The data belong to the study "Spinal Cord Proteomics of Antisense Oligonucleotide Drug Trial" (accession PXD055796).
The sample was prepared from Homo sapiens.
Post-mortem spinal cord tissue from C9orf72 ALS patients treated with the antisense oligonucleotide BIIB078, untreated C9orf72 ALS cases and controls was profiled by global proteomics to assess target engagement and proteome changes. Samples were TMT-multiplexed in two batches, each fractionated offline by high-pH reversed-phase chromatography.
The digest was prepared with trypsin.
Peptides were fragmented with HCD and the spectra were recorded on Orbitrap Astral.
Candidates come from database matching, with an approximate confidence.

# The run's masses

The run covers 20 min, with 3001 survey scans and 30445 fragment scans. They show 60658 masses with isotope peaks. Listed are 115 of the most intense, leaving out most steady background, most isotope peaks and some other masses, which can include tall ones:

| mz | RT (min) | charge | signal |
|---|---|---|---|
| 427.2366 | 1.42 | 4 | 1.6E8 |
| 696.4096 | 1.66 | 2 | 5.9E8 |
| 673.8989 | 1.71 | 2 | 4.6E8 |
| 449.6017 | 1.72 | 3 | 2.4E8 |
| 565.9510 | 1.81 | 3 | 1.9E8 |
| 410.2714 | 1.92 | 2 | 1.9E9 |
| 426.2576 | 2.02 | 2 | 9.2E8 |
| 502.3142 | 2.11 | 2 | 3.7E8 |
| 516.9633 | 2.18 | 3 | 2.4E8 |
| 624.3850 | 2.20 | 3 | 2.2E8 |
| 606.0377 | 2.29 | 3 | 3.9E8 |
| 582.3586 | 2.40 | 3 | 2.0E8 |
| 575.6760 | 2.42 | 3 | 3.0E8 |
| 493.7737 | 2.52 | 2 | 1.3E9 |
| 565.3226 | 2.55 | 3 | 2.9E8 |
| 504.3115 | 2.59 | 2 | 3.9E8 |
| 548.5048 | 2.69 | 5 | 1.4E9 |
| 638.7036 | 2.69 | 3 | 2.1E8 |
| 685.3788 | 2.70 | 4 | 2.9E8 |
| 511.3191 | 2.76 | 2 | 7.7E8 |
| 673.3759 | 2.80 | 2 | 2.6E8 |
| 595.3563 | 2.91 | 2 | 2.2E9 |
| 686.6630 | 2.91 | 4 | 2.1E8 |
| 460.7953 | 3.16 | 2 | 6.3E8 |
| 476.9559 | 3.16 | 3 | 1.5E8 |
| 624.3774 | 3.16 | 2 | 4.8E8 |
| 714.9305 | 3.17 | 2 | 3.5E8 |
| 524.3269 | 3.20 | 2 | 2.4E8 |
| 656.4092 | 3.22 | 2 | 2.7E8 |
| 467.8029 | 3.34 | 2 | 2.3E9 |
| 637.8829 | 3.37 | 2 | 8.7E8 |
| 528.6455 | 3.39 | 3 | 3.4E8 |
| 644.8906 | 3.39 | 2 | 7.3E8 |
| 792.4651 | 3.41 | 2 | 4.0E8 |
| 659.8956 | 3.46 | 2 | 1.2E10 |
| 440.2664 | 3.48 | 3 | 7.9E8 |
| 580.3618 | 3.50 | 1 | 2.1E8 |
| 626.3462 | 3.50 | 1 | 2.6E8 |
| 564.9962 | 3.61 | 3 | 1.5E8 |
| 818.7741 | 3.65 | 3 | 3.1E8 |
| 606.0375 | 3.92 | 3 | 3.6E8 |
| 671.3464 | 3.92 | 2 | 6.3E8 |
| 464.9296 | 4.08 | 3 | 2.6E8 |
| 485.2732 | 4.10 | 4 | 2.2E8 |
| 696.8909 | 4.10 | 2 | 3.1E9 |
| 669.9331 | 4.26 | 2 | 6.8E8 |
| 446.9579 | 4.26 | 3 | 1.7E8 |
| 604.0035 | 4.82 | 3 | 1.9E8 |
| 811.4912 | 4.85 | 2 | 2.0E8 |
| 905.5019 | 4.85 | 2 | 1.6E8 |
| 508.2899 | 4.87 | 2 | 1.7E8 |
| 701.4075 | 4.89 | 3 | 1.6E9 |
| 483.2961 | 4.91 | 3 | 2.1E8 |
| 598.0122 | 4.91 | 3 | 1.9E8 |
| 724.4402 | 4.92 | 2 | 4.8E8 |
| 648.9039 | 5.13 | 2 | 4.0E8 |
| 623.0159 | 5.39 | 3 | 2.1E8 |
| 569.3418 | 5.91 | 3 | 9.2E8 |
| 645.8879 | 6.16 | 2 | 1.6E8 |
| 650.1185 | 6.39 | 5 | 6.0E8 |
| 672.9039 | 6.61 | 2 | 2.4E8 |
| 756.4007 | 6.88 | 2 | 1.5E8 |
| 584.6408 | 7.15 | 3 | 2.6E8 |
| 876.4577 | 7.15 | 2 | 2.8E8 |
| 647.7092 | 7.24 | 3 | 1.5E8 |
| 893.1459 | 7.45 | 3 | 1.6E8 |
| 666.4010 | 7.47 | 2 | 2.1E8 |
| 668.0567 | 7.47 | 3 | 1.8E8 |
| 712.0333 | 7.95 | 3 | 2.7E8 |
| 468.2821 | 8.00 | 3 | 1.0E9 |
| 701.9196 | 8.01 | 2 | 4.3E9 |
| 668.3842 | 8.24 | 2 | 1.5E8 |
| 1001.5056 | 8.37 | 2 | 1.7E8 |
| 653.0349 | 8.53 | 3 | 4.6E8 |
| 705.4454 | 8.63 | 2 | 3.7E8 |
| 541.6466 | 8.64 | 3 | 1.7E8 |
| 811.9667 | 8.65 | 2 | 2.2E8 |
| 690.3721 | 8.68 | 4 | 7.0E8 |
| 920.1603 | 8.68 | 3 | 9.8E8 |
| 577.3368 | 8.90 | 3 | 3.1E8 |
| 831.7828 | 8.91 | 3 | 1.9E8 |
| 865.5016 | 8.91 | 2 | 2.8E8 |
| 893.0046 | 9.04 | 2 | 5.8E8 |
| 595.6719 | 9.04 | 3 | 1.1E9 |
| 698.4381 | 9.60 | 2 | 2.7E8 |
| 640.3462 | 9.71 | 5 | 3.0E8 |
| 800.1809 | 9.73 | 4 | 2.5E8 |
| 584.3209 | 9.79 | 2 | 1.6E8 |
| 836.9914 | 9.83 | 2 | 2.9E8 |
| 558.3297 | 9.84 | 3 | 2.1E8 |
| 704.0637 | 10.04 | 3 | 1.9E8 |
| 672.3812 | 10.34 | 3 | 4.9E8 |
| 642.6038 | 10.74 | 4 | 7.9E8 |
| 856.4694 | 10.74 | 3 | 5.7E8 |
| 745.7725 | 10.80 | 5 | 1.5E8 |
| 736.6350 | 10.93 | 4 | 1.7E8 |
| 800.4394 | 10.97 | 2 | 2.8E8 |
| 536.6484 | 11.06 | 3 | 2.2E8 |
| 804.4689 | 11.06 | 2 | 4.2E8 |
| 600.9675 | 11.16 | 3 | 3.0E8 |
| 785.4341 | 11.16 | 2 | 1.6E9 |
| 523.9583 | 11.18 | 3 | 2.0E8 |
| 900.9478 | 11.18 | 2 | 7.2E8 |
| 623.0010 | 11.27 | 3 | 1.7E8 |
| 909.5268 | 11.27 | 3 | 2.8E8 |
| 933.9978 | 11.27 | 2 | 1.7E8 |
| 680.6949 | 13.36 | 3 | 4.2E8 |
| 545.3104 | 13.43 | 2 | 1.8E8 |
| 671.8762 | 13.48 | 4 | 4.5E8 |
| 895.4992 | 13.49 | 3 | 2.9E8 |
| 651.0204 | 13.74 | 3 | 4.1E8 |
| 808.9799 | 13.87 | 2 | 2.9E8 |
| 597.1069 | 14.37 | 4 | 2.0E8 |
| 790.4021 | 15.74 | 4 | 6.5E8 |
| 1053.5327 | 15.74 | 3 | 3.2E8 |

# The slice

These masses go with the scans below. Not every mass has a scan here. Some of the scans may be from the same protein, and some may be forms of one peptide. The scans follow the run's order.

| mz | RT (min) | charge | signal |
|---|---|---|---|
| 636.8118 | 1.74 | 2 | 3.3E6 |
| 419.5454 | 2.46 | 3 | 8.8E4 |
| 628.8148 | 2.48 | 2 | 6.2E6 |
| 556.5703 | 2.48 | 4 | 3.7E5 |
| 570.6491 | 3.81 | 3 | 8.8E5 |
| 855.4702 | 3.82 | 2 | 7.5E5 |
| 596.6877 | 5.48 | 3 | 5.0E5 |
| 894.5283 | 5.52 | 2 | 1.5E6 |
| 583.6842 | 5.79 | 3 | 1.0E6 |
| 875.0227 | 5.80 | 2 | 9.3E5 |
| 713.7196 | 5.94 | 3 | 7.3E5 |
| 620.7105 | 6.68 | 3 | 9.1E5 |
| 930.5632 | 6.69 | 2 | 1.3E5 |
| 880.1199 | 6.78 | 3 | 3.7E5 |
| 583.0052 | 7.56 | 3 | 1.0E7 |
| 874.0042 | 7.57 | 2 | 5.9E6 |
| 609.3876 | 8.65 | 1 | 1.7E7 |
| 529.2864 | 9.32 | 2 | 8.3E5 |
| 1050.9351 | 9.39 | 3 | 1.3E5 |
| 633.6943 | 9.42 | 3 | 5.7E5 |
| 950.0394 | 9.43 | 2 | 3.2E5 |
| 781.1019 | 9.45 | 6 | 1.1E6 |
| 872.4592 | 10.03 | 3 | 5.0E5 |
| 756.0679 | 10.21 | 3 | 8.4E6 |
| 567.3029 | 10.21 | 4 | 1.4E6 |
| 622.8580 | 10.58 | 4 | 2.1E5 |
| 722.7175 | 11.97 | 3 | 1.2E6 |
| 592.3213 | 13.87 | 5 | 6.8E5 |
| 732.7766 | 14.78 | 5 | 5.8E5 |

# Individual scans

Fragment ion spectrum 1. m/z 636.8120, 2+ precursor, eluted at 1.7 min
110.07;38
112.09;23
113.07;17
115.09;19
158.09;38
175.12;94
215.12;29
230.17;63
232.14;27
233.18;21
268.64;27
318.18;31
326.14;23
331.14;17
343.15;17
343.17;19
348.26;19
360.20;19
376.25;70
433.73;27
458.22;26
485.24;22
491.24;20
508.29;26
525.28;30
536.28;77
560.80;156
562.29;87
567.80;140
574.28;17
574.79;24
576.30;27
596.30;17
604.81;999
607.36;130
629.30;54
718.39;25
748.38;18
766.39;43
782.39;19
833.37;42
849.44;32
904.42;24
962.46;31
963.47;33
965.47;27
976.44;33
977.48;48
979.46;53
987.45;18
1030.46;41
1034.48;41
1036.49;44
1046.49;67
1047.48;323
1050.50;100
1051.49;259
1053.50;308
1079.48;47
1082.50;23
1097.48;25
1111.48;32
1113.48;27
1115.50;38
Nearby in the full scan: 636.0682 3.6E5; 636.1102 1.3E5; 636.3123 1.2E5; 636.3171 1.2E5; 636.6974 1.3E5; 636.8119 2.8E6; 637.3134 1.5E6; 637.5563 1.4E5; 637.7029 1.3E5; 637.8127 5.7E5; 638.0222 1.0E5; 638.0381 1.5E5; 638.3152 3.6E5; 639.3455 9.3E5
Assignments: 175.12 y1 +R, 232.14 y2 +G, 360.20 y3 +Q, 491.24 y4 +M, 376.25 b1 +[TMTpro]-A, 536.28 b2 +C[Carbamidomethyl], 782.39 b4 +VM[Oxidation], 158.09 y1-NH3, 215.12 y2-NH3, 343.17 y3-NH3, 574.28 y5-CH4SO, 833.37 y7-CH4SO, 718.39 b4-CH4SO, 977.48 b6-CH4SO, 348.26 a1, 508.29 a2, 607.36 a3, 604.81 precursor-CH4SO(2+), 112.09 imm(R-NH3)
ID: [TMTpro]-AC[Carbamidomethyl]VM[Oxidation]MQGR (fair, 80%); else [TMTpro]-AC[Carbamidomethyl]VMM[Oxidation]QGR (speculative, 10%)
The site of the modification is ambiguous.
Protein: Purine nucleoside phosphorylase (PNP, P00491)

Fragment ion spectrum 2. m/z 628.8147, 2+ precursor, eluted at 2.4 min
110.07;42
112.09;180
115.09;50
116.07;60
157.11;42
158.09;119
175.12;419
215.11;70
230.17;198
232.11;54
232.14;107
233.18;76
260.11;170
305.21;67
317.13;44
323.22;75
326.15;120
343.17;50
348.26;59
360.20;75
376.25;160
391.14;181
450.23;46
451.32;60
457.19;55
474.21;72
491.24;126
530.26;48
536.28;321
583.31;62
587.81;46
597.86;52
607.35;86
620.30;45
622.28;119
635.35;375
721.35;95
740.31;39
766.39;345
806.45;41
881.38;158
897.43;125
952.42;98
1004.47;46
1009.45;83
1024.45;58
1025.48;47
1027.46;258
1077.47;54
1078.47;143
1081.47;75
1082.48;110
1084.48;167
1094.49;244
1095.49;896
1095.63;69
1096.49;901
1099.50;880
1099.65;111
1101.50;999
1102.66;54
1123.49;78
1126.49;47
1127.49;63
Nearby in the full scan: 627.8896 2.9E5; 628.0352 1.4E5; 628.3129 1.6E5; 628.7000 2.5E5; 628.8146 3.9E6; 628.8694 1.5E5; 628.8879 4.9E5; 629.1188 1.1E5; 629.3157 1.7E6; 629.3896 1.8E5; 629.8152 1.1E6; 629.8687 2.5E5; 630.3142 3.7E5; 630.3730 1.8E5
Assignments: 175.12 y1 +R, 232.14 y2 +G, 360.20 y3 +Q, 491.24 y4 +M, 622.28 y5 +M, 721.35 y6 +V, 881.38 y7 +C[Carbamidomethyl], 376.25 b1 +[TMTpro]-A, 536.28 b2 +C[Carbamidomethyl], 635.35 b3 +V, 766.39 b4 +M, 897.43 b5 +M, 1025.48 b6 +Q, 157.11 y1-H2O, 158.09 y1-NH3, 215.11 y2-NH3, 343.17 y3-NH3, 474.21 y4-NH3, 348.26 a1, 607.35 a3, 620.30 precursor-NH3(2+), 317.13 int. MQG, 391.14 int. C[Carbamidomethyl]VM, 112.09 imm(R-NH3), 305.21 cleaved tag
ID: [TMTpro]-AC[Carbamidomethyl]VMMQGR (firm, 99%)
Protein: Purine nucleoside phosphorylase (PNP, P00491)

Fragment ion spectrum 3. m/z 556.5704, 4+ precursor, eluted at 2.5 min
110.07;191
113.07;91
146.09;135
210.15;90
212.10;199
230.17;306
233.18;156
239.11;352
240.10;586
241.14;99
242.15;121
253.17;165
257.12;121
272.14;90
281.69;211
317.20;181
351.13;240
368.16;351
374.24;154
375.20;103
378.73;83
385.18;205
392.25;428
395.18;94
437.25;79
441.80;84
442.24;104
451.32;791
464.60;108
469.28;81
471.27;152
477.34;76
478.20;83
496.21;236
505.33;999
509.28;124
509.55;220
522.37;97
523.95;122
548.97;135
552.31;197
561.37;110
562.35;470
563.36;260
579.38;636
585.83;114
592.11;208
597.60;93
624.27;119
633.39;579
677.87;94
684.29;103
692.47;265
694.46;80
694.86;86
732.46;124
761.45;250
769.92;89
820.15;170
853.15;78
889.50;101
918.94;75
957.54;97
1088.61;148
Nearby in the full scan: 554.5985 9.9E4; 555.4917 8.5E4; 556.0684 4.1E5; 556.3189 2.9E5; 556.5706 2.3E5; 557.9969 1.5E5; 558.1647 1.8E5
Assignments: 451.32 y1 +K[TMTpro], 579.38 y2 +Q, 392.25 b1 +[TMTpro]-S, 505.33 b2 +L, 633.39 b3 +Q, 761.45 b4 +Q, 889.50 b5 +Q, 561.37 y2-H2O, 562.35 y2-NH3, 477.34 a2, 385.18 int. QQQ
ID: [TMTpro]-SLQQQQQQQQLQK[TMTpro] selected as M+2 (firm, 99%)
Protein: Misshapen-like kinase 1 (MINK1, Q8N4C8)

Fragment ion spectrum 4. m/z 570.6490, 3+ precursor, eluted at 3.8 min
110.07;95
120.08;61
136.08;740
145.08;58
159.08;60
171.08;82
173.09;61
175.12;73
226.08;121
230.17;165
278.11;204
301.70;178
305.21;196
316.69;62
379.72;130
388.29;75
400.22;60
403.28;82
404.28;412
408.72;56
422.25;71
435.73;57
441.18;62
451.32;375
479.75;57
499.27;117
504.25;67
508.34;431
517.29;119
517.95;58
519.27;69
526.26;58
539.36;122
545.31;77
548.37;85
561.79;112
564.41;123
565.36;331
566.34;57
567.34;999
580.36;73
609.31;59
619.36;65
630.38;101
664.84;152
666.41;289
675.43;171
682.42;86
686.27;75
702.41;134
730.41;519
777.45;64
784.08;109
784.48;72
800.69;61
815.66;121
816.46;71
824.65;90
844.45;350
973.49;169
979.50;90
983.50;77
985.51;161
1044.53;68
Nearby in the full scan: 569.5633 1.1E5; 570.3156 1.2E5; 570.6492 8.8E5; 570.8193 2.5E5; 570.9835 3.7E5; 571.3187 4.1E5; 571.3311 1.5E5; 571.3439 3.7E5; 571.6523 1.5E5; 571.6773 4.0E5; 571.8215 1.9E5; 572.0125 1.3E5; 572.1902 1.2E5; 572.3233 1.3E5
Assignments: 451.32 y1 +K[TMTpro], 508.34 y2 +G, 565.36 y3 +G, 666.41 y4 +T, 404.28 b1 +[TMTpro]-V, 567.34 b2 +Y, 730.41 b3 +Y, 844.45 b4 +N, 973.49 b5 +E, 1044.53 b6 +A, 539.36 a2, 702.41 a3, 159.08 int. TG, 278.11 int. YN, 441.18 int. YYN, 136.08 imm(Y), 305.21 cleaved tag
ID: [TMTpro]-VYYNEATGGK[TMTpro] (firm, 99%)
Protein: Tubulin beta-4B chain (TUBB4B, P68371) (or a close relative)

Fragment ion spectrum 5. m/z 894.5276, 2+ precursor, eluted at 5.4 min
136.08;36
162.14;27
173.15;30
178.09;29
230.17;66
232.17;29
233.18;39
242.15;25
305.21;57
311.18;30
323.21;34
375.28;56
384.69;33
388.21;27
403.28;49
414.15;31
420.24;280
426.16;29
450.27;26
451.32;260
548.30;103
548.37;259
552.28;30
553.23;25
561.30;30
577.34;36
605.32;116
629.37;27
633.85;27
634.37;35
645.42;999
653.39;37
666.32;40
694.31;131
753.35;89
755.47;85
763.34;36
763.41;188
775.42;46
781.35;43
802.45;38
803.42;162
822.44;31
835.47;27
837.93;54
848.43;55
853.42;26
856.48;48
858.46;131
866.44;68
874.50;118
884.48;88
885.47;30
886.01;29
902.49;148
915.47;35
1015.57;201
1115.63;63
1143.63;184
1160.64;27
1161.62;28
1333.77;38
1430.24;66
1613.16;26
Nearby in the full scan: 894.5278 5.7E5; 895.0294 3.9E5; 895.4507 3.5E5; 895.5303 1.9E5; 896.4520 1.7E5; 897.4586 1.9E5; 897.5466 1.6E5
Assignments: 451.32 y1 +K[TMTpro], 548.37 y2 +P, 645.42 y3 +P, 420.24 b1 +[TMTpro]-D, 548.30 b2 +Q, 605.32 b3 +G, 803.42 b5 +PT, 902.49 b6 +V, 1015.57 b7 +L, 1143.63 b8 +Q, 755.47 y4-H2O, 884.48 b6-H2O, 885.47 b6-NH3, 775.42 a5, 874.50 a6, 1115.63 a8, 886.01 precursor-NH3(2+), 242.15 int. LQ, 305.21 cleaved tag
ID: [TMTpro]-DQGPTVLQPPK[TMTpro] (firm, 99%)
Protein: Microtubule-associated protein 6 (MAP6, Q96JE9)

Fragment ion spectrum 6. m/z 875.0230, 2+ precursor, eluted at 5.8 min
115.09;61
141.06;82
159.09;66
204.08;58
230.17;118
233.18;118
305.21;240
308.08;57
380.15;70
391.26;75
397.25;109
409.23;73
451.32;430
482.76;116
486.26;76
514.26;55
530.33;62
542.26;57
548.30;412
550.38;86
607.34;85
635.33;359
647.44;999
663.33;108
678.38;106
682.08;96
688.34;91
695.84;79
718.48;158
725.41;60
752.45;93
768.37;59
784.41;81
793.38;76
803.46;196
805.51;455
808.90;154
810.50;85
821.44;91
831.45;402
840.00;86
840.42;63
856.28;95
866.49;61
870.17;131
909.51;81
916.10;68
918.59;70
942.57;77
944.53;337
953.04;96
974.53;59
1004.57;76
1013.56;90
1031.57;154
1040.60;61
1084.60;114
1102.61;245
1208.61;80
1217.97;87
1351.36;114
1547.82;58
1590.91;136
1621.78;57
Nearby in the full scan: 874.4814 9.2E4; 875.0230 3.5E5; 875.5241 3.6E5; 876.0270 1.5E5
Assignments: 451.32 y1 +K[TMTpro], 550.38 y2 +V, 647.44 y3 +P, 718.48 y4 +A, 805.51 y5 +S, 918.59 y6 +I, 548.30 b2 +[TMTpro]-NE, 635.33 b3 +S, 831.45 b5 +PV, 944.53 b6 +I, 1031.57 b7 +S, 1102.61 b8 +A, 1013.56 b7-H2O, 1084.60 b8-H2O, 391.26 a1, 803.46 a5, 397.25 int. SPVI, 305.21 cleaved tag
ID: [TMTpro]-NESPVISAPVK[TMTpro] (firm, 99%)
Protein: Microtubule-associated protein 6 (MAP6, Q96JE9)

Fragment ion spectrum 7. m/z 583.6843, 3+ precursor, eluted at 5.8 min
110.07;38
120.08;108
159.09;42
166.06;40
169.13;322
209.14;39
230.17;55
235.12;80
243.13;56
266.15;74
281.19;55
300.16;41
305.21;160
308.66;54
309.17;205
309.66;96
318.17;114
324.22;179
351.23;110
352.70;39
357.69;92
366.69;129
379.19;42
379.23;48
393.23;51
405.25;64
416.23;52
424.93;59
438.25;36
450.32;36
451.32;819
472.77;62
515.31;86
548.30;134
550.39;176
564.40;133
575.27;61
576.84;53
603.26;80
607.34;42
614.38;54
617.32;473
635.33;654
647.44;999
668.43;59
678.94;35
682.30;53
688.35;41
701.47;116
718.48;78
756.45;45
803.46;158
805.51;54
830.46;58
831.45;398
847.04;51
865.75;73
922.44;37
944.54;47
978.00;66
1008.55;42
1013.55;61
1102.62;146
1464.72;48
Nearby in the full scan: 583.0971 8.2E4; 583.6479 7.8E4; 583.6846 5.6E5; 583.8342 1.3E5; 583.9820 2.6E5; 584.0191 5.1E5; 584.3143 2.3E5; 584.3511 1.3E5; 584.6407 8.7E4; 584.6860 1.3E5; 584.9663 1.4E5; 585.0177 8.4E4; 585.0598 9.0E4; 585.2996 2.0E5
The same neutral mass as scan 6, in a different charge state and at about the same time. Recurring here: scan 6's b5, b6, b8, y1, y2, y3, y4 and y5.
Assignments: 451.32 y1 +K[TMTpro], 550.39 y2 +V, 647.44 y3 +P, 324.22 y3(2+), 718.48 y4 +A, 805.51 y5 +S, 548.30 b2 +[TMTpro]-NE, 635.33 b3 +S, 831.45 b5 +PV, 944.54 b6 +I, 1102.62 b8 +SA, 351.23 y4-NH3(2+), 617.32 b3-H2O, 1013.55 b7-H2O, 607.34 a3, 803.46 a5, 305.21 cleaved tag
ID: [TMTpro]-NESPVISAPVK[TMTpro] (firm, 99%)
Protein: Microtubule-associated protein 6 (MAP6, Q96JE9)

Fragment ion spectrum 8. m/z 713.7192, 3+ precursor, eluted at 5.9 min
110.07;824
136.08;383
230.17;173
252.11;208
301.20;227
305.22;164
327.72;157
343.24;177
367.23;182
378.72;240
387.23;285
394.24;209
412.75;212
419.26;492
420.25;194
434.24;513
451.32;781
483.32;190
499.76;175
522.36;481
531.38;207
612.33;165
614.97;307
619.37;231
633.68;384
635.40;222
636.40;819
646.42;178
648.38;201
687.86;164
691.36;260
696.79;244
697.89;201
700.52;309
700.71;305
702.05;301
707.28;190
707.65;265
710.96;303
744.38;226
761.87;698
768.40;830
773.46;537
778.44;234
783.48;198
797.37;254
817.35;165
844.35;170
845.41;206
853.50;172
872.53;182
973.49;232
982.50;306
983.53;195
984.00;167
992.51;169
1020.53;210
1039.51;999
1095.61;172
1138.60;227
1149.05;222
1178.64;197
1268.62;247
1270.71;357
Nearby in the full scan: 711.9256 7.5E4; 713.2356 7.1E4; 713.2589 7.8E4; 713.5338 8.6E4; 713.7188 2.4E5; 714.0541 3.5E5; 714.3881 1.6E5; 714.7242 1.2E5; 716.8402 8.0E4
Assignments: 451.32 y1 +K[TMTpro], 522.36 y2 +A, 636.40 y3 +N, 773.46 y4 +H, 387.23 y4(2+), 872.53 y5 +V, 419.26 b1 +[TMTpro]-N, 768.40 b3 +WY, 982.50 b5 +VD, 1039.51 b6 +G, 1138.60 b7 +V, 619.37 y3-NH3, 378.72 y4-NH3(2+), 110.07 imm(H), 136.08 imm(Y), 305.22 cleaved tag
ID: [TMTpro]-NWYVDGVEVHNAK[TMTpro] (firm, 99%)
Protein: Immunoglobulin gamma-1 heavy chain (P0DOX5) (or a close relative)

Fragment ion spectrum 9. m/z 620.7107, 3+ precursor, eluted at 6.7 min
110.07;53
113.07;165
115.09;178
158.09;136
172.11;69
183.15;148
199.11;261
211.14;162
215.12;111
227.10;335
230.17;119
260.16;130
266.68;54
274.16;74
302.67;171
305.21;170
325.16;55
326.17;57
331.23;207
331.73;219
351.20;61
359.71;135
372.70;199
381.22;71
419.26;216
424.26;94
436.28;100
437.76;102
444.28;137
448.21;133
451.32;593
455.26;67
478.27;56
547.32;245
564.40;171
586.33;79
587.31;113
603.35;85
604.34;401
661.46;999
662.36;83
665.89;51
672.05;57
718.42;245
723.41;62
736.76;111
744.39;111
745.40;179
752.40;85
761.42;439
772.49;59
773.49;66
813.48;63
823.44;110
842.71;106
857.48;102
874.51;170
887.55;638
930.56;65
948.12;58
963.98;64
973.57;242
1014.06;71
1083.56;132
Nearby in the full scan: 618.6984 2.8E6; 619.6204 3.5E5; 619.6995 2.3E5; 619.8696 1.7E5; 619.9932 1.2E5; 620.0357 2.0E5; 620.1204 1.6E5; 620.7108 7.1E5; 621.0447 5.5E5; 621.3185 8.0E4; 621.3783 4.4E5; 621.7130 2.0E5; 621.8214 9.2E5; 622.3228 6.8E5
Assignments: 451.32 y1 +K[TMTpro], 564.40 y2 +L, 661.46 y3 +P, 331.23 y3(2+), 887.55 y5 +PE, 444.28 y5(2+), 419.26 b1 +[TMTpro]-N, 547.32 b2 +Q, 604.34 b3 +G, 761.42 b4 +R[Deamidated], 381.22 b4(2+), 874.51 b5 +I, 437.76 b5(2+), 973.57 b6 +V, 772.49 y4-H2O, 586.33 b3-H2O, 587.31 b3-NH3, 744.39 b4-NH3, 372.70 b4-NH3(2+), 857.48 b5-NH3, 930.56 precursor(2+), 183.15 int. PL-CO, 199.11 int. PE-CO, 211.14 int. PL, 215.12 int. GR[Deamidated], 227.10 int. PE, 326.17 int. VPE, 305.21 cleaved tag
ID: [TMTpro]-NQGR[Deamidated]IVPEPLK[TMTpro] (good, 90%)
Protein: Microtubule-associated protein 6 (MAP6, Q96JE9)

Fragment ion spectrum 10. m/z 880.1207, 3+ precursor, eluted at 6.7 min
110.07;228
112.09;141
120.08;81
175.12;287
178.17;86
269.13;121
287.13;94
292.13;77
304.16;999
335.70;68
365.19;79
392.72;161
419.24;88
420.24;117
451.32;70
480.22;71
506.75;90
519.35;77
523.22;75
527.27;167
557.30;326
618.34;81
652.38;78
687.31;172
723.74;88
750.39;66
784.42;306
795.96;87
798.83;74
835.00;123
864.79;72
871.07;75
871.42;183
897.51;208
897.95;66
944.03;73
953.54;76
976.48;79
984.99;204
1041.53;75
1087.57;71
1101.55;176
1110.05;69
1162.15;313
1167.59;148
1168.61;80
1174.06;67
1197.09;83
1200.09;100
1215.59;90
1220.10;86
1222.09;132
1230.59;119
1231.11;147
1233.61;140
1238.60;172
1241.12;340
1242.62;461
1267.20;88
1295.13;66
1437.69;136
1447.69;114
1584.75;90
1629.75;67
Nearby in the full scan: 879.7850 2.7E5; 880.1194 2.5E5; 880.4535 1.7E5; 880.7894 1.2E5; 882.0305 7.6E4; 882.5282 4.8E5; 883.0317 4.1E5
Assignments: 175.12 y1 +R, 304.16 y2 +E, 687.31 y6, 527.27 y9(2+) +PLR, 1167.59 y10 +N, 420.24 b1 +[TMTpro]-D, 557.30 b2 +H, 335.70 b3(2+) +I, 784.42 b4 +N, 392.72 b4(2+), 897.51 b5 +L, 287.13 y2-NH3, 652.38 b3-H2O, 269.13 int. GPN, 292.13 int. GFS, 365.19 int. HIN, 110.07 imm(H), 112.09 imm(R-NH3), 120.08 imm(F)
ID: [TMTpro]-DHINLPGFSGQNPLRGPNDER selected as M+1 (fair, 80%); else [TMTpro]-DHINLPGFSGQ[Deamidated]NPLRGPNDER (speculative, 10%); else [TMTpro]-DHINLPGFSGQN[Deamidated]PLRGPNDER (speculative, 5%)
The 1 Da shift has two readings: isotope or deamidation.
Protein: Purine nucleoside phosphorylase (PNP, P00491)

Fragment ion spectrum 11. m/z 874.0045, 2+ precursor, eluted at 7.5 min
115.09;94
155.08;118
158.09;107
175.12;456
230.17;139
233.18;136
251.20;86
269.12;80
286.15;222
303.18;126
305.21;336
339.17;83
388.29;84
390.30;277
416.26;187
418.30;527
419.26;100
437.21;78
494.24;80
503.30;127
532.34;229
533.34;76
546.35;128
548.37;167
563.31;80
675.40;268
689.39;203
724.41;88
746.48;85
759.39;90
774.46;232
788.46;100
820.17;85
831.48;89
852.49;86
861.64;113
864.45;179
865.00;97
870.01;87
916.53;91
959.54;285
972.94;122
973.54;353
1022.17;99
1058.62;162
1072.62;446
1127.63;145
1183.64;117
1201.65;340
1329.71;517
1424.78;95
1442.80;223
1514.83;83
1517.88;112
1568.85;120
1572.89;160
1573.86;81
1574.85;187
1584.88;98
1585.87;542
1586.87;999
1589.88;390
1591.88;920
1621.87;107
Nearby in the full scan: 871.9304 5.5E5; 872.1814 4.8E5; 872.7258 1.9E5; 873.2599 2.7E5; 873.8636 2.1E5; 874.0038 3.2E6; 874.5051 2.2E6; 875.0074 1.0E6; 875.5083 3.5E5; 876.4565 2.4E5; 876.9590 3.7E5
Assignments: 175.12 y1 +R, 303.18 y2 +Q, 416.26 y3 +L, 503.30 y4 +S, 689.39 y6 +SV, 788.46 y7 +V, 916.53 y8 +Q, 973.54 y9 +G, 1072.62 y10 +V, 1201.65 y11 +E, 1329.71 y12 +Q, 418.30 b1 +[TMTpro]-L, 546.35 b2 +Q, 675.40 b3 +E, 774.46 b4 +V, 831.48 b5 +G, 959.54 b6 +Q, 1058.62 b7 +V, 1572.89 b12, 158.09 y1-NH3, 286.15 y2-NH3, 1183.64 y11-H2O, 1127.63 b8-H2O, 390.30 a1, 865.00 precursor-H2O(2+), 305.21 cleaved tag
ID: [TMTpro]-LQEVGQVSVSLQR (firm, 99%)
Protein: Integrin alpha-V (ITGAV, P06756)

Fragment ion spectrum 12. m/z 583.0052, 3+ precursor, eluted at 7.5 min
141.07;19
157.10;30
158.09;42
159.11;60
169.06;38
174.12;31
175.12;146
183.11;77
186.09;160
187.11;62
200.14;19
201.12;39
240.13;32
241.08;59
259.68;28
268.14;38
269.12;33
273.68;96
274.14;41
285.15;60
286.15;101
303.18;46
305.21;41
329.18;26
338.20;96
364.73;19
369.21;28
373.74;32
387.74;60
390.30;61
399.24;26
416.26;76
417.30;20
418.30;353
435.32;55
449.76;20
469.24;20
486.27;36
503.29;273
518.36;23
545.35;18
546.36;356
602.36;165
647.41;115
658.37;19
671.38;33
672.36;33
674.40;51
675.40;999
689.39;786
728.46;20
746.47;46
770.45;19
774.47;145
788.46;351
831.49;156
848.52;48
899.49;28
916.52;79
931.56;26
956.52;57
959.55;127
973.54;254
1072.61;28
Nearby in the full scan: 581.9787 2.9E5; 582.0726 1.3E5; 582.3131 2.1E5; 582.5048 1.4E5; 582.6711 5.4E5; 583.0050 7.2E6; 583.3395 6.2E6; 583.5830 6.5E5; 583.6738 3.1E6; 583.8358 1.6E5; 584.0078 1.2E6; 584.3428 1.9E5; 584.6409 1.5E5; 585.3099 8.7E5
Same neutral mass as scan 11, in a different charge state and at about the same time. Recurring here: that scan's y2, y3, y4, y6, y7, y8, y9 and y10.
Assignments: 175.12 y1 +R, 303.18 y2 +Q, 416.26 y3 +L, 503.29 y4 +S, 602.36 y5 +V, 689.39 y6 +S, 788.46 y7 +V, 916.52 y8 +Q, 973.54 y9 +G, 1072.61 y10 +V, 418.30 b1 +[TMTpro]-L, 546.36 b2 +Q, 675.40 b3 +E, 774.47 b4 +V, 831.49 b5 +G, 959.55 b6 +Q, 158.09 y1-NH3, 286.15 y2-NH3, 399.24 y3-NH3, 486.27 y4-NH3, 671.38 y6-H2O, 672.36 y6-NH3, 770.45 y7-H2O, 899.49 y8-NH3, 449.76 y8-H2O(2+), 956.52 y9-NH3, 658.37 b3-NH3, 390.30 a1, 518.36 a2, 647.41 a3, 746.47 a4, 157.10 int. VG, 159.11 int. VS-CO, 183.11 int. SL-H2O, 186.09 int. GQ, 187.11 int. VS, 201.12 int. SL, 274.14 int. SVS, 285.15 int. VGQ, 329.18 int. SLQ, 305.21 cleaved tag
ID: [TMTpro]-LQEVGQVSVSLQR (firm, 99%)
Protein: Integrin alpha-V (ITGAV, P06756)

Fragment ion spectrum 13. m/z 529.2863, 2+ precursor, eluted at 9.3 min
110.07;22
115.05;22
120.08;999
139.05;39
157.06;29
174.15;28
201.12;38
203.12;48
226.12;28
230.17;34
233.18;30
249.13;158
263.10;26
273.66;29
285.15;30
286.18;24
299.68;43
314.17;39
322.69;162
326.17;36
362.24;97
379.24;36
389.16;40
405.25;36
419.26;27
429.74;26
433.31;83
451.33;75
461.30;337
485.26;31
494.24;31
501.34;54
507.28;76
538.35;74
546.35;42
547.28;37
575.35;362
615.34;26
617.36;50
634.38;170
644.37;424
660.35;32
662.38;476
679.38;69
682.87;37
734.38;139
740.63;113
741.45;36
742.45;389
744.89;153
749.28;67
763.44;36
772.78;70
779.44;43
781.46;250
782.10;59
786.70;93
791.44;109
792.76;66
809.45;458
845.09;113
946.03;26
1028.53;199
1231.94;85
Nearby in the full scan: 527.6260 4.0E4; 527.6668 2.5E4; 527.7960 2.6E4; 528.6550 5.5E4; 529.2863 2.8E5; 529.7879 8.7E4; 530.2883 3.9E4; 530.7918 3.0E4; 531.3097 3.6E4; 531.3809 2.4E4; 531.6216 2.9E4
Assignments: 249.13 y2 +MV, 362.24 b1 +[TMTpro]-G, 461.30 b2 +V, 575.35 b3 +N, 662.38 b4 +S, 809.45 b5 +F, 644.37 b4-H2O, 791.44 b5-H2O, 433.31 a2, 634.38 a4, 781.46 a5, 120.08 imm(F)
ID: [TMTpro]-GVNSFMV (good, 90%)
Protein: Dihydropyrimidinase-related protein 3 (DPYSL3, Q14195)

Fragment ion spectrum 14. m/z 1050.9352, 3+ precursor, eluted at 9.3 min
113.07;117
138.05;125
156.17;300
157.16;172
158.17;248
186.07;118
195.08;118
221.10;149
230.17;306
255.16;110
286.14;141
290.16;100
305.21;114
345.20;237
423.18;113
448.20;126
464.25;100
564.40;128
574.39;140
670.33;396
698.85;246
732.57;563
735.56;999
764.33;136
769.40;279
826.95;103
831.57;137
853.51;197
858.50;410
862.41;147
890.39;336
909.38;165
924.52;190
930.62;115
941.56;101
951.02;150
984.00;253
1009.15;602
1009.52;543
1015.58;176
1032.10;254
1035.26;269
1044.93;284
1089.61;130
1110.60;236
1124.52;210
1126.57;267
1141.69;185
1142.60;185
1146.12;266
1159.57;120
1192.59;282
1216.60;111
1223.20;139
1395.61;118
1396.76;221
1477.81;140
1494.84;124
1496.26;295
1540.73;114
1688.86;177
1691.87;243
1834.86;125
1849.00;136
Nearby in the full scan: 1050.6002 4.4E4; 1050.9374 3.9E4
Assignments: 564.40 y2 +LK[TMTpro], 831.57 y5 +PGL, 930.62 y6 +V, 858.50 b6, 924.52 b12(2+), 1110.60 b16(2+), 1223.20 y18-NH3(2+), 941.56 b7-H2O, 1044.93 precursor-NH3(3+), 305.21 cleaved tag
ID: [TMTpro]-TQGPVATEPDK[TMTpro]DQ[Deamidated]GSVVPGLLK[TMTpro] selected as M+1 (tentative, 45%); else [TMTpro]-TQGPVATEPDK[TMTpro]DQGSVVPGLLK[TMTpro] selected as M+2 (speculative, 10%)
The 1 Da shift has two readings: isotope or deamidation.
Protein: Microtubule-associated protein 6 (MAP6, Q96JE9), if the peptide is right

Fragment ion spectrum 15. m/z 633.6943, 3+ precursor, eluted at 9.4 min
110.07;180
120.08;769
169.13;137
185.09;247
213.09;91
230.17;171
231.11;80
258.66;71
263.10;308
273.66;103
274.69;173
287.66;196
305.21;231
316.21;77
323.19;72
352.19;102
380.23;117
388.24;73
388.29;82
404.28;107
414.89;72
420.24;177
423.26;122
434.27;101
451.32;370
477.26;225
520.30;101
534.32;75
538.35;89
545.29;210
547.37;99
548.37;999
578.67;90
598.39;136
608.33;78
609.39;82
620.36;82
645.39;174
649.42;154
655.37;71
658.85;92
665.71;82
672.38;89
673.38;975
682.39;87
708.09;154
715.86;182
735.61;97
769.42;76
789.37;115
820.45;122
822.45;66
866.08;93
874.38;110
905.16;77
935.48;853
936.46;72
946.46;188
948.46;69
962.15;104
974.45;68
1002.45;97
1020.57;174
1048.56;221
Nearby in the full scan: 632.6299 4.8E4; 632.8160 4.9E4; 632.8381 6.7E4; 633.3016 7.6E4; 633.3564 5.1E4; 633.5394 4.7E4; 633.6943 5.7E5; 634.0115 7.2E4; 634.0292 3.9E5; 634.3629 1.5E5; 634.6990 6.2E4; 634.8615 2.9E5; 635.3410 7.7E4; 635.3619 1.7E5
Assignments: 451.32 y1 +K[TMTpro], 548.37 y2 +P, 274.69 y2(2+), 649.42 y3 +T, 420.24 b1 +[TMTpro]-D, 477.26 b2 +G, 673.38 b4 +PV, 820.45 b5 +F, 935.48 b6 +D, 1048.56 b7 +L, 316.21 y3-H2O(2+), 655.37 b4-H2O, 645.39 a4, 1020.57 a7, 263.10 int. FD, 120.08 imm(F), 305.21 cleaved tag
ID: [TMTpro]-DGPVFDLTTTPK[TMTpro] (firm, 99%)
Protein: Dihydropyrimidinase-related protein 3 (DPYSL3, Q14195)

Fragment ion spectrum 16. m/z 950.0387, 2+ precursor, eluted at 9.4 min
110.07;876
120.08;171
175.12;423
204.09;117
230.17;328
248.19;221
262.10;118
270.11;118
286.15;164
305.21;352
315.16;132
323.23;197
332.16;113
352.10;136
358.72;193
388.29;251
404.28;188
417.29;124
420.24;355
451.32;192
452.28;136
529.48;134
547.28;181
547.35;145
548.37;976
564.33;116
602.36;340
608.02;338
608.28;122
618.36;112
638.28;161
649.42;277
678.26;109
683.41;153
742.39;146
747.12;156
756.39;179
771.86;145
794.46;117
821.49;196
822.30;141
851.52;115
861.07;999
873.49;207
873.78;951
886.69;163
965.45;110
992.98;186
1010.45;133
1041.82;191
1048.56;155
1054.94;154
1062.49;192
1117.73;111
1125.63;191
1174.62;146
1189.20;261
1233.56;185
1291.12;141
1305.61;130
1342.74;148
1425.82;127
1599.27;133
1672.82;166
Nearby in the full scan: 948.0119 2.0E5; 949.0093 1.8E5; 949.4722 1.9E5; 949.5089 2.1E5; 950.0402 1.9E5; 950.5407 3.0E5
The same neutral mass as scan 15, at another charge and at about the same time. Shared peaks include that scan's b1, b7, y1, y2 and y3.
Assignments: 451.32 y1 +K[TMTpro], 548.37 y2 +P, 649.42 y3 +T, 851.52 y5 +TT, 420.24 b1 +[TMTpro]-D, 1048.56 b7, 120.08 imm(F), 305.21 cleaved tag
ID: [TMTpro]-DGPVFDLTTTPK[TMTpro] (fair, 70%)
Protein: Dihydropyrimidinase-related protein 3 (DPYSL3, Q14195), if the peptide is right

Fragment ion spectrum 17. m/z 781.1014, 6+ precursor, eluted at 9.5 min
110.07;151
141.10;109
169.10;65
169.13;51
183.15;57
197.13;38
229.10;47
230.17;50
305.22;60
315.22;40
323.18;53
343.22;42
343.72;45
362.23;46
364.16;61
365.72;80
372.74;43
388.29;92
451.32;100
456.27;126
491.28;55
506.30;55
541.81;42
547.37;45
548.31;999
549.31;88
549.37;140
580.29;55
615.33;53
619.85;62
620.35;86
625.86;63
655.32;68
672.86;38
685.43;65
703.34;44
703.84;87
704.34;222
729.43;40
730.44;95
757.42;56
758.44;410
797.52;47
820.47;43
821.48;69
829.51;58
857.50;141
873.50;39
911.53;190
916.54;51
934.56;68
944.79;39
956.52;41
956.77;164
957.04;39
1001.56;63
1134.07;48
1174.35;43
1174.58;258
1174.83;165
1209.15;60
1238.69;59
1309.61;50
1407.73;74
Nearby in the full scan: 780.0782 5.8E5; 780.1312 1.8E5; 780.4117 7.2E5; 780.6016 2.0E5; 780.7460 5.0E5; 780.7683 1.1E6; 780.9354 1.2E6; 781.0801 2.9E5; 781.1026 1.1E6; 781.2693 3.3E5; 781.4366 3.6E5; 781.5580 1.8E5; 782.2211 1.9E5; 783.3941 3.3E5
Assignments: 451.32 y1 +K[TMTpro], 685.43 y3 +HP, 343.22 y3(2+), 911.53 y5 +PE, 456.27 y5(2+), 1238.69 y8 +PMV, 619.85 y8(2+), 362.23 b1 +[TMTpro]-G, 491.28 b2 +E, 758.44 b5 +GPI, 857.50 b6 +V, 730.44 a5, 829.51 a6, 364.16 int. PEH, 797.52 int. PAPVK[TMTpro], 873.50 int. PVK[TMTpro]DE, 1001.56 int. PIK[TMTpro]DQD, 110.07 imm(H), 305.22 cleaved tag, 343.72 y3(2+) 13C, 620.35 y8(2+) 13C
ID: [TMTpro]-GEGPIVPAPVK[TMTpro]DEGPMVSAPIK[TMTpro]DQDPMVPEHPK[TMTpro] selected as M+3 (good, 90%)
Protein: Microtubule-associated protein 6 (MAP6, Q96JE9)

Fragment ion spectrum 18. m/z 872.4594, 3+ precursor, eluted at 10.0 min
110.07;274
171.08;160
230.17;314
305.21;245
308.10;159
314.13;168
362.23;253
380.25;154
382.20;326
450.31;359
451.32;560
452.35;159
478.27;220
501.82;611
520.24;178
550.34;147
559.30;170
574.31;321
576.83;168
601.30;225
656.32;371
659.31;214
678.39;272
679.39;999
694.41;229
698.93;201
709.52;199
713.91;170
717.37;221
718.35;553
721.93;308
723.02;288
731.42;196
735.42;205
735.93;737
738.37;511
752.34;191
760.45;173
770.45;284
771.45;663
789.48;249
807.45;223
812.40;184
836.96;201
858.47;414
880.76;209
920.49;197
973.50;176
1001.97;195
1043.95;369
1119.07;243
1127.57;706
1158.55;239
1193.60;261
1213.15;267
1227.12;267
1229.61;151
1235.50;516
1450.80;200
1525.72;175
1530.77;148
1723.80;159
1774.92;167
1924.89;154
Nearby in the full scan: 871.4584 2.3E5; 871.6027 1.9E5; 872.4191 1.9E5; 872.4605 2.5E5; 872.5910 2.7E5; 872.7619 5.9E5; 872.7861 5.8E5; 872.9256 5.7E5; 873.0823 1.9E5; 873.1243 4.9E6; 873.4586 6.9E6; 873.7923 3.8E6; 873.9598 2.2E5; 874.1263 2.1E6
Assignments: 451.32 y1 +K[TMTpro], 858.47 y4 +EFM, 973.50 y5 +D, 1127.57 y13(2+), 362.23 b1 +[TMTpro]-G, 574.31 b3 +PD, 694.41 y6-H2O(2+), 1119.07 y13-NH3(2+), 770.45 b5-H2O, 305.21 cleaved tag
ID: [TMTpro]-GPDTLC[Carbamidomethyl]FDK[TMTpro]DEFMK[TMTpro] (good, 90%)
Protein: Conserved oligomeric Golgi complex subunit 2 (COG2, Q14746)

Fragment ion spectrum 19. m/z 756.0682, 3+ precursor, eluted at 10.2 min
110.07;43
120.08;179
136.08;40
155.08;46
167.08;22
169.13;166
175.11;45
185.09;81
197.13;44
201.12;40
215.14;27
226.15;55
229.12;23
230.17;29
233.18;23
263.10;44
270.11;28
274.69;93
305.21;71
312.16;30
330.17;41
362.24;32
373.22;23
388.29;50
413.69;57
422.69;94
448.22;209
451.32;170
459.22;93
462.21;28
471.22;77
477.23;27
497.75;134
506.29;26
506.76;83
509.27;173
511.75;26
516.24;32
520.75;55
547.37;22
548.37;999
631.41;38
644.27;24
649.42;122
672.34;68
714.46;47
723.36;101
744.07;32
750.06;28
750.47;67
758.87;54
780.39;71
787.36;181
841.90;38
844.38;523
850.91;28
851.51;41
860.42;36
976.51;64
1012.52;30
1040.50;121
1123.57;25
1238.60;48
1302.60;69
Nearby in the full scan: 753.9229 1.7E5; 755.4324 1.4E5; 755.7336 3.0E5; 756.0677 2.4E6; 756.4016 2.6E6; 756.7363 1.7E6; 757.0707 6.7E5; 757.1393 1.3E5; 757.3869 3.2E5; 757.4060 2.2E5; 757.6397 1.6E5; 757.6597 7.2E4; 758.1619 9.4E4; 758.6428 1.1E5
Relative to scan 15, this peptide measures about 367.12 Da heavier. The peaks in common include that scan's y1, y2, y2(2+) and y3. Shifted by that mass: that scan's b1 to 787.36 (b4 here), b2 to 844.38 (b5 here), b4 to 1040.50 (b7 here), b6 to 1302.60 (b9 here).
Assignments: 451.32 y1 +K[TMTpro], 548.37 y2 +P, 274.69 y2(2+), 649.42 y3 +T, 750.47 y4 +T, 851.51 y5 +T, 362.24 b1 +[TMTpro]-G, 509.27 b2 +M[Oxidation], 672.34 b3 +Y, 787.36 b4 +D, 844.38 b5 +G, 1040.50 b7 +PV, 1302.60 b9 +FD, 631.41 y3-H2O, 723.36 b4-CH4SO, 780.39 b5-CH4SO, 976.51 b7-CH4SO, 1123.57 b8-CH4SO, 1238.60 b9-CH4SO, 1012.52 a7, 750.06 precursor-H2O(3+), 155.08 int. GP, 169.13 int. PV-CO, 197.13 int. PV, 201.12 int. DL-CO, 215.14 int. LT, 229.12 int. DL, 263.10 int. FD, 270.11 int. DGP, 312.16 int. DLT-H2O, 330.17 int. DLT, 459.22 int. PVFD, 477.23 int. FDLT, 120.08 imm(F), 136.08 imm(Y), 305.21 cleaved tag
ID: [TMTpro]-GM[Oxidation]YDGPVFDLTTTPK[TMTpro] (firm, 99%)
Protein: Dihydropyrimidinase-related protein 3 (DPYSL3, Q14195)

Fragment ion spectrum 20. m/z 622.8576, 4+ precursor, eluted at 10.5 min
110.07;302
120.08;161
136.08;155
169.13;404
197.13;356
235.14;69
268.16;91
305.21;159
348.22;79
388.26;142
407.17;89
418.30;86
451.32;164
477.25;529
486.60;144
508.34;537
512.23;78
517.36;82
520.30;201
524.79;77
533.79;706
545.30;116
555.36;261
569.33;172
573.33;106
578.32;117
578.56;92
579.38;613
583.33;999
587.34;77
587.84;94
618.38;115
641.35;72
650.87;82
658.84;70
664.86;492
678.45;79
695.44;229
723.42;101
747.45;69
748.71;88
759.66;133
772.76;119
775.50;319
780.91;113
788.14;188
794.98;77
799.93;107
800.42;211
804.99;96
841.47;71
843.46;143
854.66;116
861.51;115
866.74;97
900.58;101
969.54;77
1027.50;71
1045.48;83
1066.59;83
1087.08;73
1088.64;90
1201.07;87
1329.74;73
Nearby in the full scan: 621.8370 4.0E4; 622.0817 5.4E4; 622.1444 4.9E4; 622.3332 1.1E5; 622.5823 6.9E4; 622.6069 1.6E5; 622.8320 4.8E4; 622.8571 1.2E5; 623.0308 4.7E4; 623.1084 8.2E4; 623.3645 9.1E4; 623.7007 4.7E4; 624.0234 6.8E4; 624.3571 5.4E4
Assignments: 451.32 y1 +K[TMTpro], 508.34 y2 +G, 579.38 y3 +A, 678.45 y4 +V, 775.50 y5 +P, 388.26 y5(2+), 418.30 b1 +[TMTpro]-L, 555.36 b2 +H, 477.25 b6(2+), 1066.59 b7 +L, 533.79 b7(2+), 583.33 b8(2+) +V, 664.86 b9(2+) +Y, 800.42 b12(2+) +VDG, 524.79 b7-H2O(2+), 169.13 int. PV-CO, 197.13 int. PV, 268.16 int. GIP, 407.17 int. HPGD, 512.23 int. PGDEL, 110.07 imm(H), 136.08 imm(Y), 305.21 cleaved tag
ID: [TMTpro]-LHPGDELVYVDGIPVAGK[TMTpro] selected as M+1 (firm, 99%)
Protein: Membrane-associated guanylate kinase, WW and PDZ domain-containing protein 2 (MAGI2, Q86UL8)

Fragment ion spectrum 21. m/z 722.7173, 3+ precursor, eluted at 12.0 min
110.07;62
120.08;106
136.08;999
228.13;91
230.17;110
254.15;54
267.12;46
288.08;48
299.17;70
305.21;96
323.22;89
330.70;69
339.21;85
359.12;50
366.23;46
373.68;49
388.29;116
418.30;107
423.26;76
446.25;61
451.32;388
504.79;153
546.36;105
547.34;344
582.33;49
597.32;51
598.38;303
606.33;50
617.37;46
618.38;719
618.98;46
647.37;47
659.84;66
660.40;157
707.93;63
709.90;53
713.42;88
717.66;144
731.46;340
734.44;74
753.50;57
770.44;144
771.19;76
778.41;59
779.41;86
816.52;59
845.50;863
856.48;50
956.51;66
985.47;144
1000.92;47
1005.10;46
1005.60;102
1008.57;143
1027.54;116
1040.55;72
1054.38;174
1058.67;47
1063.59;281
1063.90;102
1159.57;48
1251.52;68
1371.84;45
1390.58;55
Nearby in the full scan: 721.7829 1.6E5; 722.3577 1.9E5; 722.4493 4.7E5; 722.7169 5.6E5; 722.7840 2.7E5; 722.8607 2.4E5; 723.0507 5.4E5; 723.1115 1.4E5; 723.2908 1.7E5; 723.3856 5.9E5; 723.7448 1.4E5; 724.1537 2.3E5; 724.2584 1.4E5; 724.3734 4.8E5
Assignments: 451.32 y1 +K[TMTpro], 598.38 y2 +F, 713.42 y3 +D, 770.44 y4 +G, 956.51 y6 +AD, 1027.54 y7 +A, 418.30 b1 +[TMTpro]-L, 547.34 b2 +E, 618.38 b3 +A, 731.46 b4 +I, 845.50 b5 +N, 1008.57 b6 +Y, 228.13 int. IN, 288.08 int. DGD, 299.17 int. AIN, 359.12 int. ADGD, 120.08 imm(F), 136.08 imm(Y), 305.21 cleaved tag
ID: [TMTpro]-LEAINYMAADGDFK[TMTpro] (firm, 99%)
Protein: Galectin-1 (LGALS1, P09382)

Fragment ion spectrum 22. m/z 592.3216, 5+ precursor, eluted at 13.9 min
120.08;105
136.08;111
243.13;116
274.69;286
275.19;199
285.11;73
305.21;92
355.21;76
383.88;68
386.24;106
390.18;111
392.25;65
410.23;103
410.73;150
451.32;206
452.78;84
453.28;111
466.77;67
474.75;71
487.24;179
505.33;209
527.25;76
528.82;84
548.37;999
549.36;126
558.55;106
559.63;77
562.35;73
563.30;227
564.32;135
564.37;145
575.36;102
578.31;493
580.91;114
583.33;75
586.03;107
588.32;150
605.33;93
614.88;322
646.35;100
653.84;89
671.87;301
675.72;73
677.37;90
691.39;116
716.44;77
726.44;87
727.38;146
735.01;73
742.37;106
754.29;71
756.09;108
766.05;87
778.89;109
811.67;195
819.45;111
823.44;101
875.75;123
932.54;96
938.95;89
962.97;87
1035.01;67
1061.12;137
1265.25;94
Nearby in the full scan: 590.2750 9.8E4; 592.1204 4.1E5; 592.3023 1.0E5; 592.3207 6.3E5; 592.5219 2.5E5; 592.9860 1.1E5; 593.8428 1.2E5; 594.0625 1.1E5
Assignments: 451.32 y1 +K[TMTpro], 392.25 b1 +[TMTpro]-S, 691.39 b4 +LEG, 819.45 b5 +Q, 120.08 imm(F), 305.21 cleaved tag
ID: [TMTpro]-SLEGQEGLRQLIFHVTC[Carbamidomethyl]SM[Oxidation]K[TMTpro] (good, 90%)
Protein: Leucine-rich repeat serine/threonine-protein kinase 1 (LRRK1, Q38SD2)

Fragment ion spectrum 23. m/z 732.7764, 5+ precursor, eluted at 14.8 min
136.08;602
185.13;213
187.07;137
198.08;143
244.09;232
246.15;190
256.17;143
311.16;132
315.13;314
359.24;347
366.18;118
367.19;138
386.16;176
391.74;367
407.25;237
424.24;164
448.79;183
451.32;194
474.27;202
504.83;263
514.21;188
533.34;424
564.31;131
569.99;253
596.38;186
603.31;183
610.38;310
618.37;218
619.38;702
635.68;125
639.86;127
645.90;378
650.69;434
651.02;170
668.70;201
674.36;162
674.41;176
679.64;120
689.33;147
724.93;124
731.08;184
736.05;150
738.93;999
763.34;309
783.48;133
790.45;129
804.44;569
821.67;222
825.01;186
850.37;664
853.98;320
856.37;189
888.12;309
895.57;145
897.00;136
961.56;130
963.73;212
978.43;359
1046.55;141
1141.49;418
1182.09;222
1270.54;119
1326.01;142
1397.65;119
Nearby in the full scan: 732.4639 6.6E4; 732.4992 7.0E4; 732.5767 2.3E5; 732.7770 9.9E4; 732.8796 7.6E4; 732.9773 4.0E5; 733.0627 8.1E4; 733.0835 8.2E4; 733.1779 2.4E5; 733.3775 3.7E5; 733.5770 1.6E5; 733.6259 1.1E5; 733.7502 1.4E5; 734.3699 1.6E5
Assignments: 246.15 y2 +AR, 359.24 y3 +I, 474.27 y4 +D, 603.31 y5 +E, 763.34 y6 +C[Carbamidomethyl], 850.37 y7 +S, 978.43 y9 +GA, 1141.49 y10 +Y, 1270.54 y11 +E, 391.74 b5(2+), 895.57 b6 +I, 504.83 b7(2+) +L, 533.34 b8(2+) +G, 610.38 b10(2+) +PG, 645.90 b11(2+) +A, 674.41 b12(2+) +G, 738.93 b13(2+) +E, 804.44 b14(2+) +M, 853.98 b15(2+) +V, 1046.55 b19(2+), 185.13 int. AL, 187.07 int. GE, 244.09 int. NE, 256.17 int. AAL, 315.13 int. NEA, 386.16 int. NEAA, 136.08 imm(Y)
ID: [TMTpro]-VLGAHILGPGAGEMVNEAALALEYGASC[Carbamidomethyl]EDIAR selected as M+1 (firm, 99%)
Protein: Dihydrolipoyl dehydrogenase, mitochondrial (DLD, P09622)

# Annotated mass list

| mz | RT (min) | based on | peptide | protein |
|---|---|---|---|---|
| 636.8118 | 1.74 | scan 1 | [TMTpro]-AC[Carbamidomethyl]VM[Oxidation]MQGR (site uncertain) | PNP |
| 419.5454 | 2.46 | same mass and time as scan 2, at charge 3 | [TMTpro]-AC[Carbamidomethyl]VMMQGR | PNP |
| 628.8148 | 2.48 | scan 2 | [TMTpro]-AC[Carbamidomethyl]VMMQGR | PNP |
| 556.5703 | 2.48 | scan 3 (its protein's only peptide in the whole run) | [TMTpro]-SLQQQQQQQQLQK[TMTpro] selected as M+2 | MINK1 (rests on one peptide) |
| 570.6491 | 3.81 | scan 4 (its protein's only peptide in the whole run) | [TMTpro]-VYYNEATGGK[TMTpro] | TUBB4B (or a close relative) (rests on one peptide) |
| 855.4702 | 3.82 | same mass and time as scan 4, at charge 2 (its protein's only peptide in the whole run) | [TMTpro]-VYYNEATGGK[TMTpro] | TUBB4B (or a close relative) (rests on one peptide) |
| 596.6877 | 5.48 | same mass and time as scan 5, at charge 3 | [TMTpro]-DQGPTVLQPPK[TMTpro] | MAP6 |
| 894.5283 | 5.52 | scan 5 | [TMTpro]-DQGPTVLQPPK[TMTpro] | MAP6 |
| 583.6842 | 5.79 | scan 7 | [TMTpro]-NESPVISAPVK[TMTpro] | MAP6 |
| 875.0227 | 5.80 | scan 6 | [TMTpro]-NESPVISAPVK[TMTpro] | MAP6 |
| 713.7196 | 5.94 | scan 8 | [TMTpro]-NWYVDGVEVHNAK[TMTpro] | Immunoglobulin gamma-1 heavy chain (P0DOX5) (or a close relative) |
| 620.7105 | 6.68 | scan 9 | [TMTpro]-NQGR[Deamidated]IVPEPLK[TMTpro] | MAP6 |
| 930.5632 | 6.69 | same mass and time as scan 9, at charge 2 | [TMTpro]-NQGR[Deamidated]IVPEPLK[TMTpro] | MAP6 |
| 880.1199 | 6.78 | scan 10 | [TMTpro]-DHINLPGFSGQNPLRGPNDER selected as M+1 (uncertain) | PNP |
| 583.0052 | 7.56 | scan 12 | [TMTpro]-LQEVGQVSVSLQR | ITGAV |
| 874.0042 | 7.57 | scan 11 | [TMTpro]-LQEVGQVSVSLQR | ITGAV |
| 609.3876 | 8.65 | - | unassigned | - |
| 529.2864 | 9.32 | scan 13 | [TMTpro]-GVNSFMV | DPYSL3 |
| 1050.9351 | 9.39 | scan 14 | [TMTpro]-TQGPVATEPDK[TMTpro]DQ[Deamidated]GSVVPGLLK[TMTpro] selected as M+1 (only a guess) | MAP6, if the peptide is right |
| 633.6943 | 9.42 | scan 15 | [TMTpro]-DGPVFDLTTTPK[TMTpro] | DPYSL3 |
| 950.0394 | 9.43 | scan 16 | [TMTpro]-DGPVFDLTTTPK[TMTpro] (uncertain) | DPYSL3, if the peptide is right |
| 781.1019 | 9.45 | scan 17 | [TMTpro]-GEGPIVPAPVK[TMTpro]DEGPMVSAPIK[TMTpro]DQDPMVPEHPK[TMTpro] selected as M+3 | MAP6 |
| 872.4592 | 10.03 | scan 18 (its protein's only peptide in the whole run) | [TMTpro]-GPDTLC[Carbamidomethyl]FDK[TMTpro]DEFMK[TMTpro] | COG2 (rests on one peptide) |
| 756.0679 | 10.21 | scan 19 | [TMTpro]-GM[Oxidation]YDGPVFDLTTTPK[TMTpro] | DPYSL3 |
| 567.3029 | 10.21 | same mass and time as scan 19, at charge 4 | [TMTpro]-GM[Oxidation]YDGPVFDLTTTPK[TMTpro] | DPYSL3 |
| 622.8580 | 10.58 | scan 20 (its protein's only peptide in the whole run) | [TMTpro]-LHPGDELVYVDGIPVAGK[TMTpro] selected as M+1 | MAGI2 (rests on one peptide) |
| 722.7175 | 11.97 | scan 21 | [TMTpro]-LEAINYMAADGDFK[TMTpro] | LGALS1 |
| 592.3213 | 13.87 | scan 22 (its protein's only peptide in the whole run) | [TMTpro]-SLEGQEGLRQLIFHVTC[Carbamidomethyl]SM[Oxidation]K[TMTpro] | LRRK1 (rests on one peptide) |
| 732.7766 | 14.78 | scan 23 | [TMTpro]-VLGAHILGPGAGEMVNEAALALEYGASC[Carbamidomethyl]EDIAR selected as M+1 | DLD |

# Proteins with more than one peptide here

- Scans 1, 2 and 10: 2 peptides of Purine nucleoside phosphorylase (PNP, P00491). These scans cover residues 77-84 and 134-154 of its 289 residues.
- Scans 5, 6, 7, 9 and 17: 4 peptides of Microtubule-associated protein 6 (MAP6, Q96JE9). These scans cover residues 517-527, 616-648 and 726-747 of its 813 residues. Scan 14 may belong here too.
- Scans 13, 15 and 19: 3 peptides of Dihydropyrimidinase-related protein 3 (DPYSL3, Q14195). These scans cover residues 160-166 and 497-511 of its 570 residues. Scan 16 may belong here too.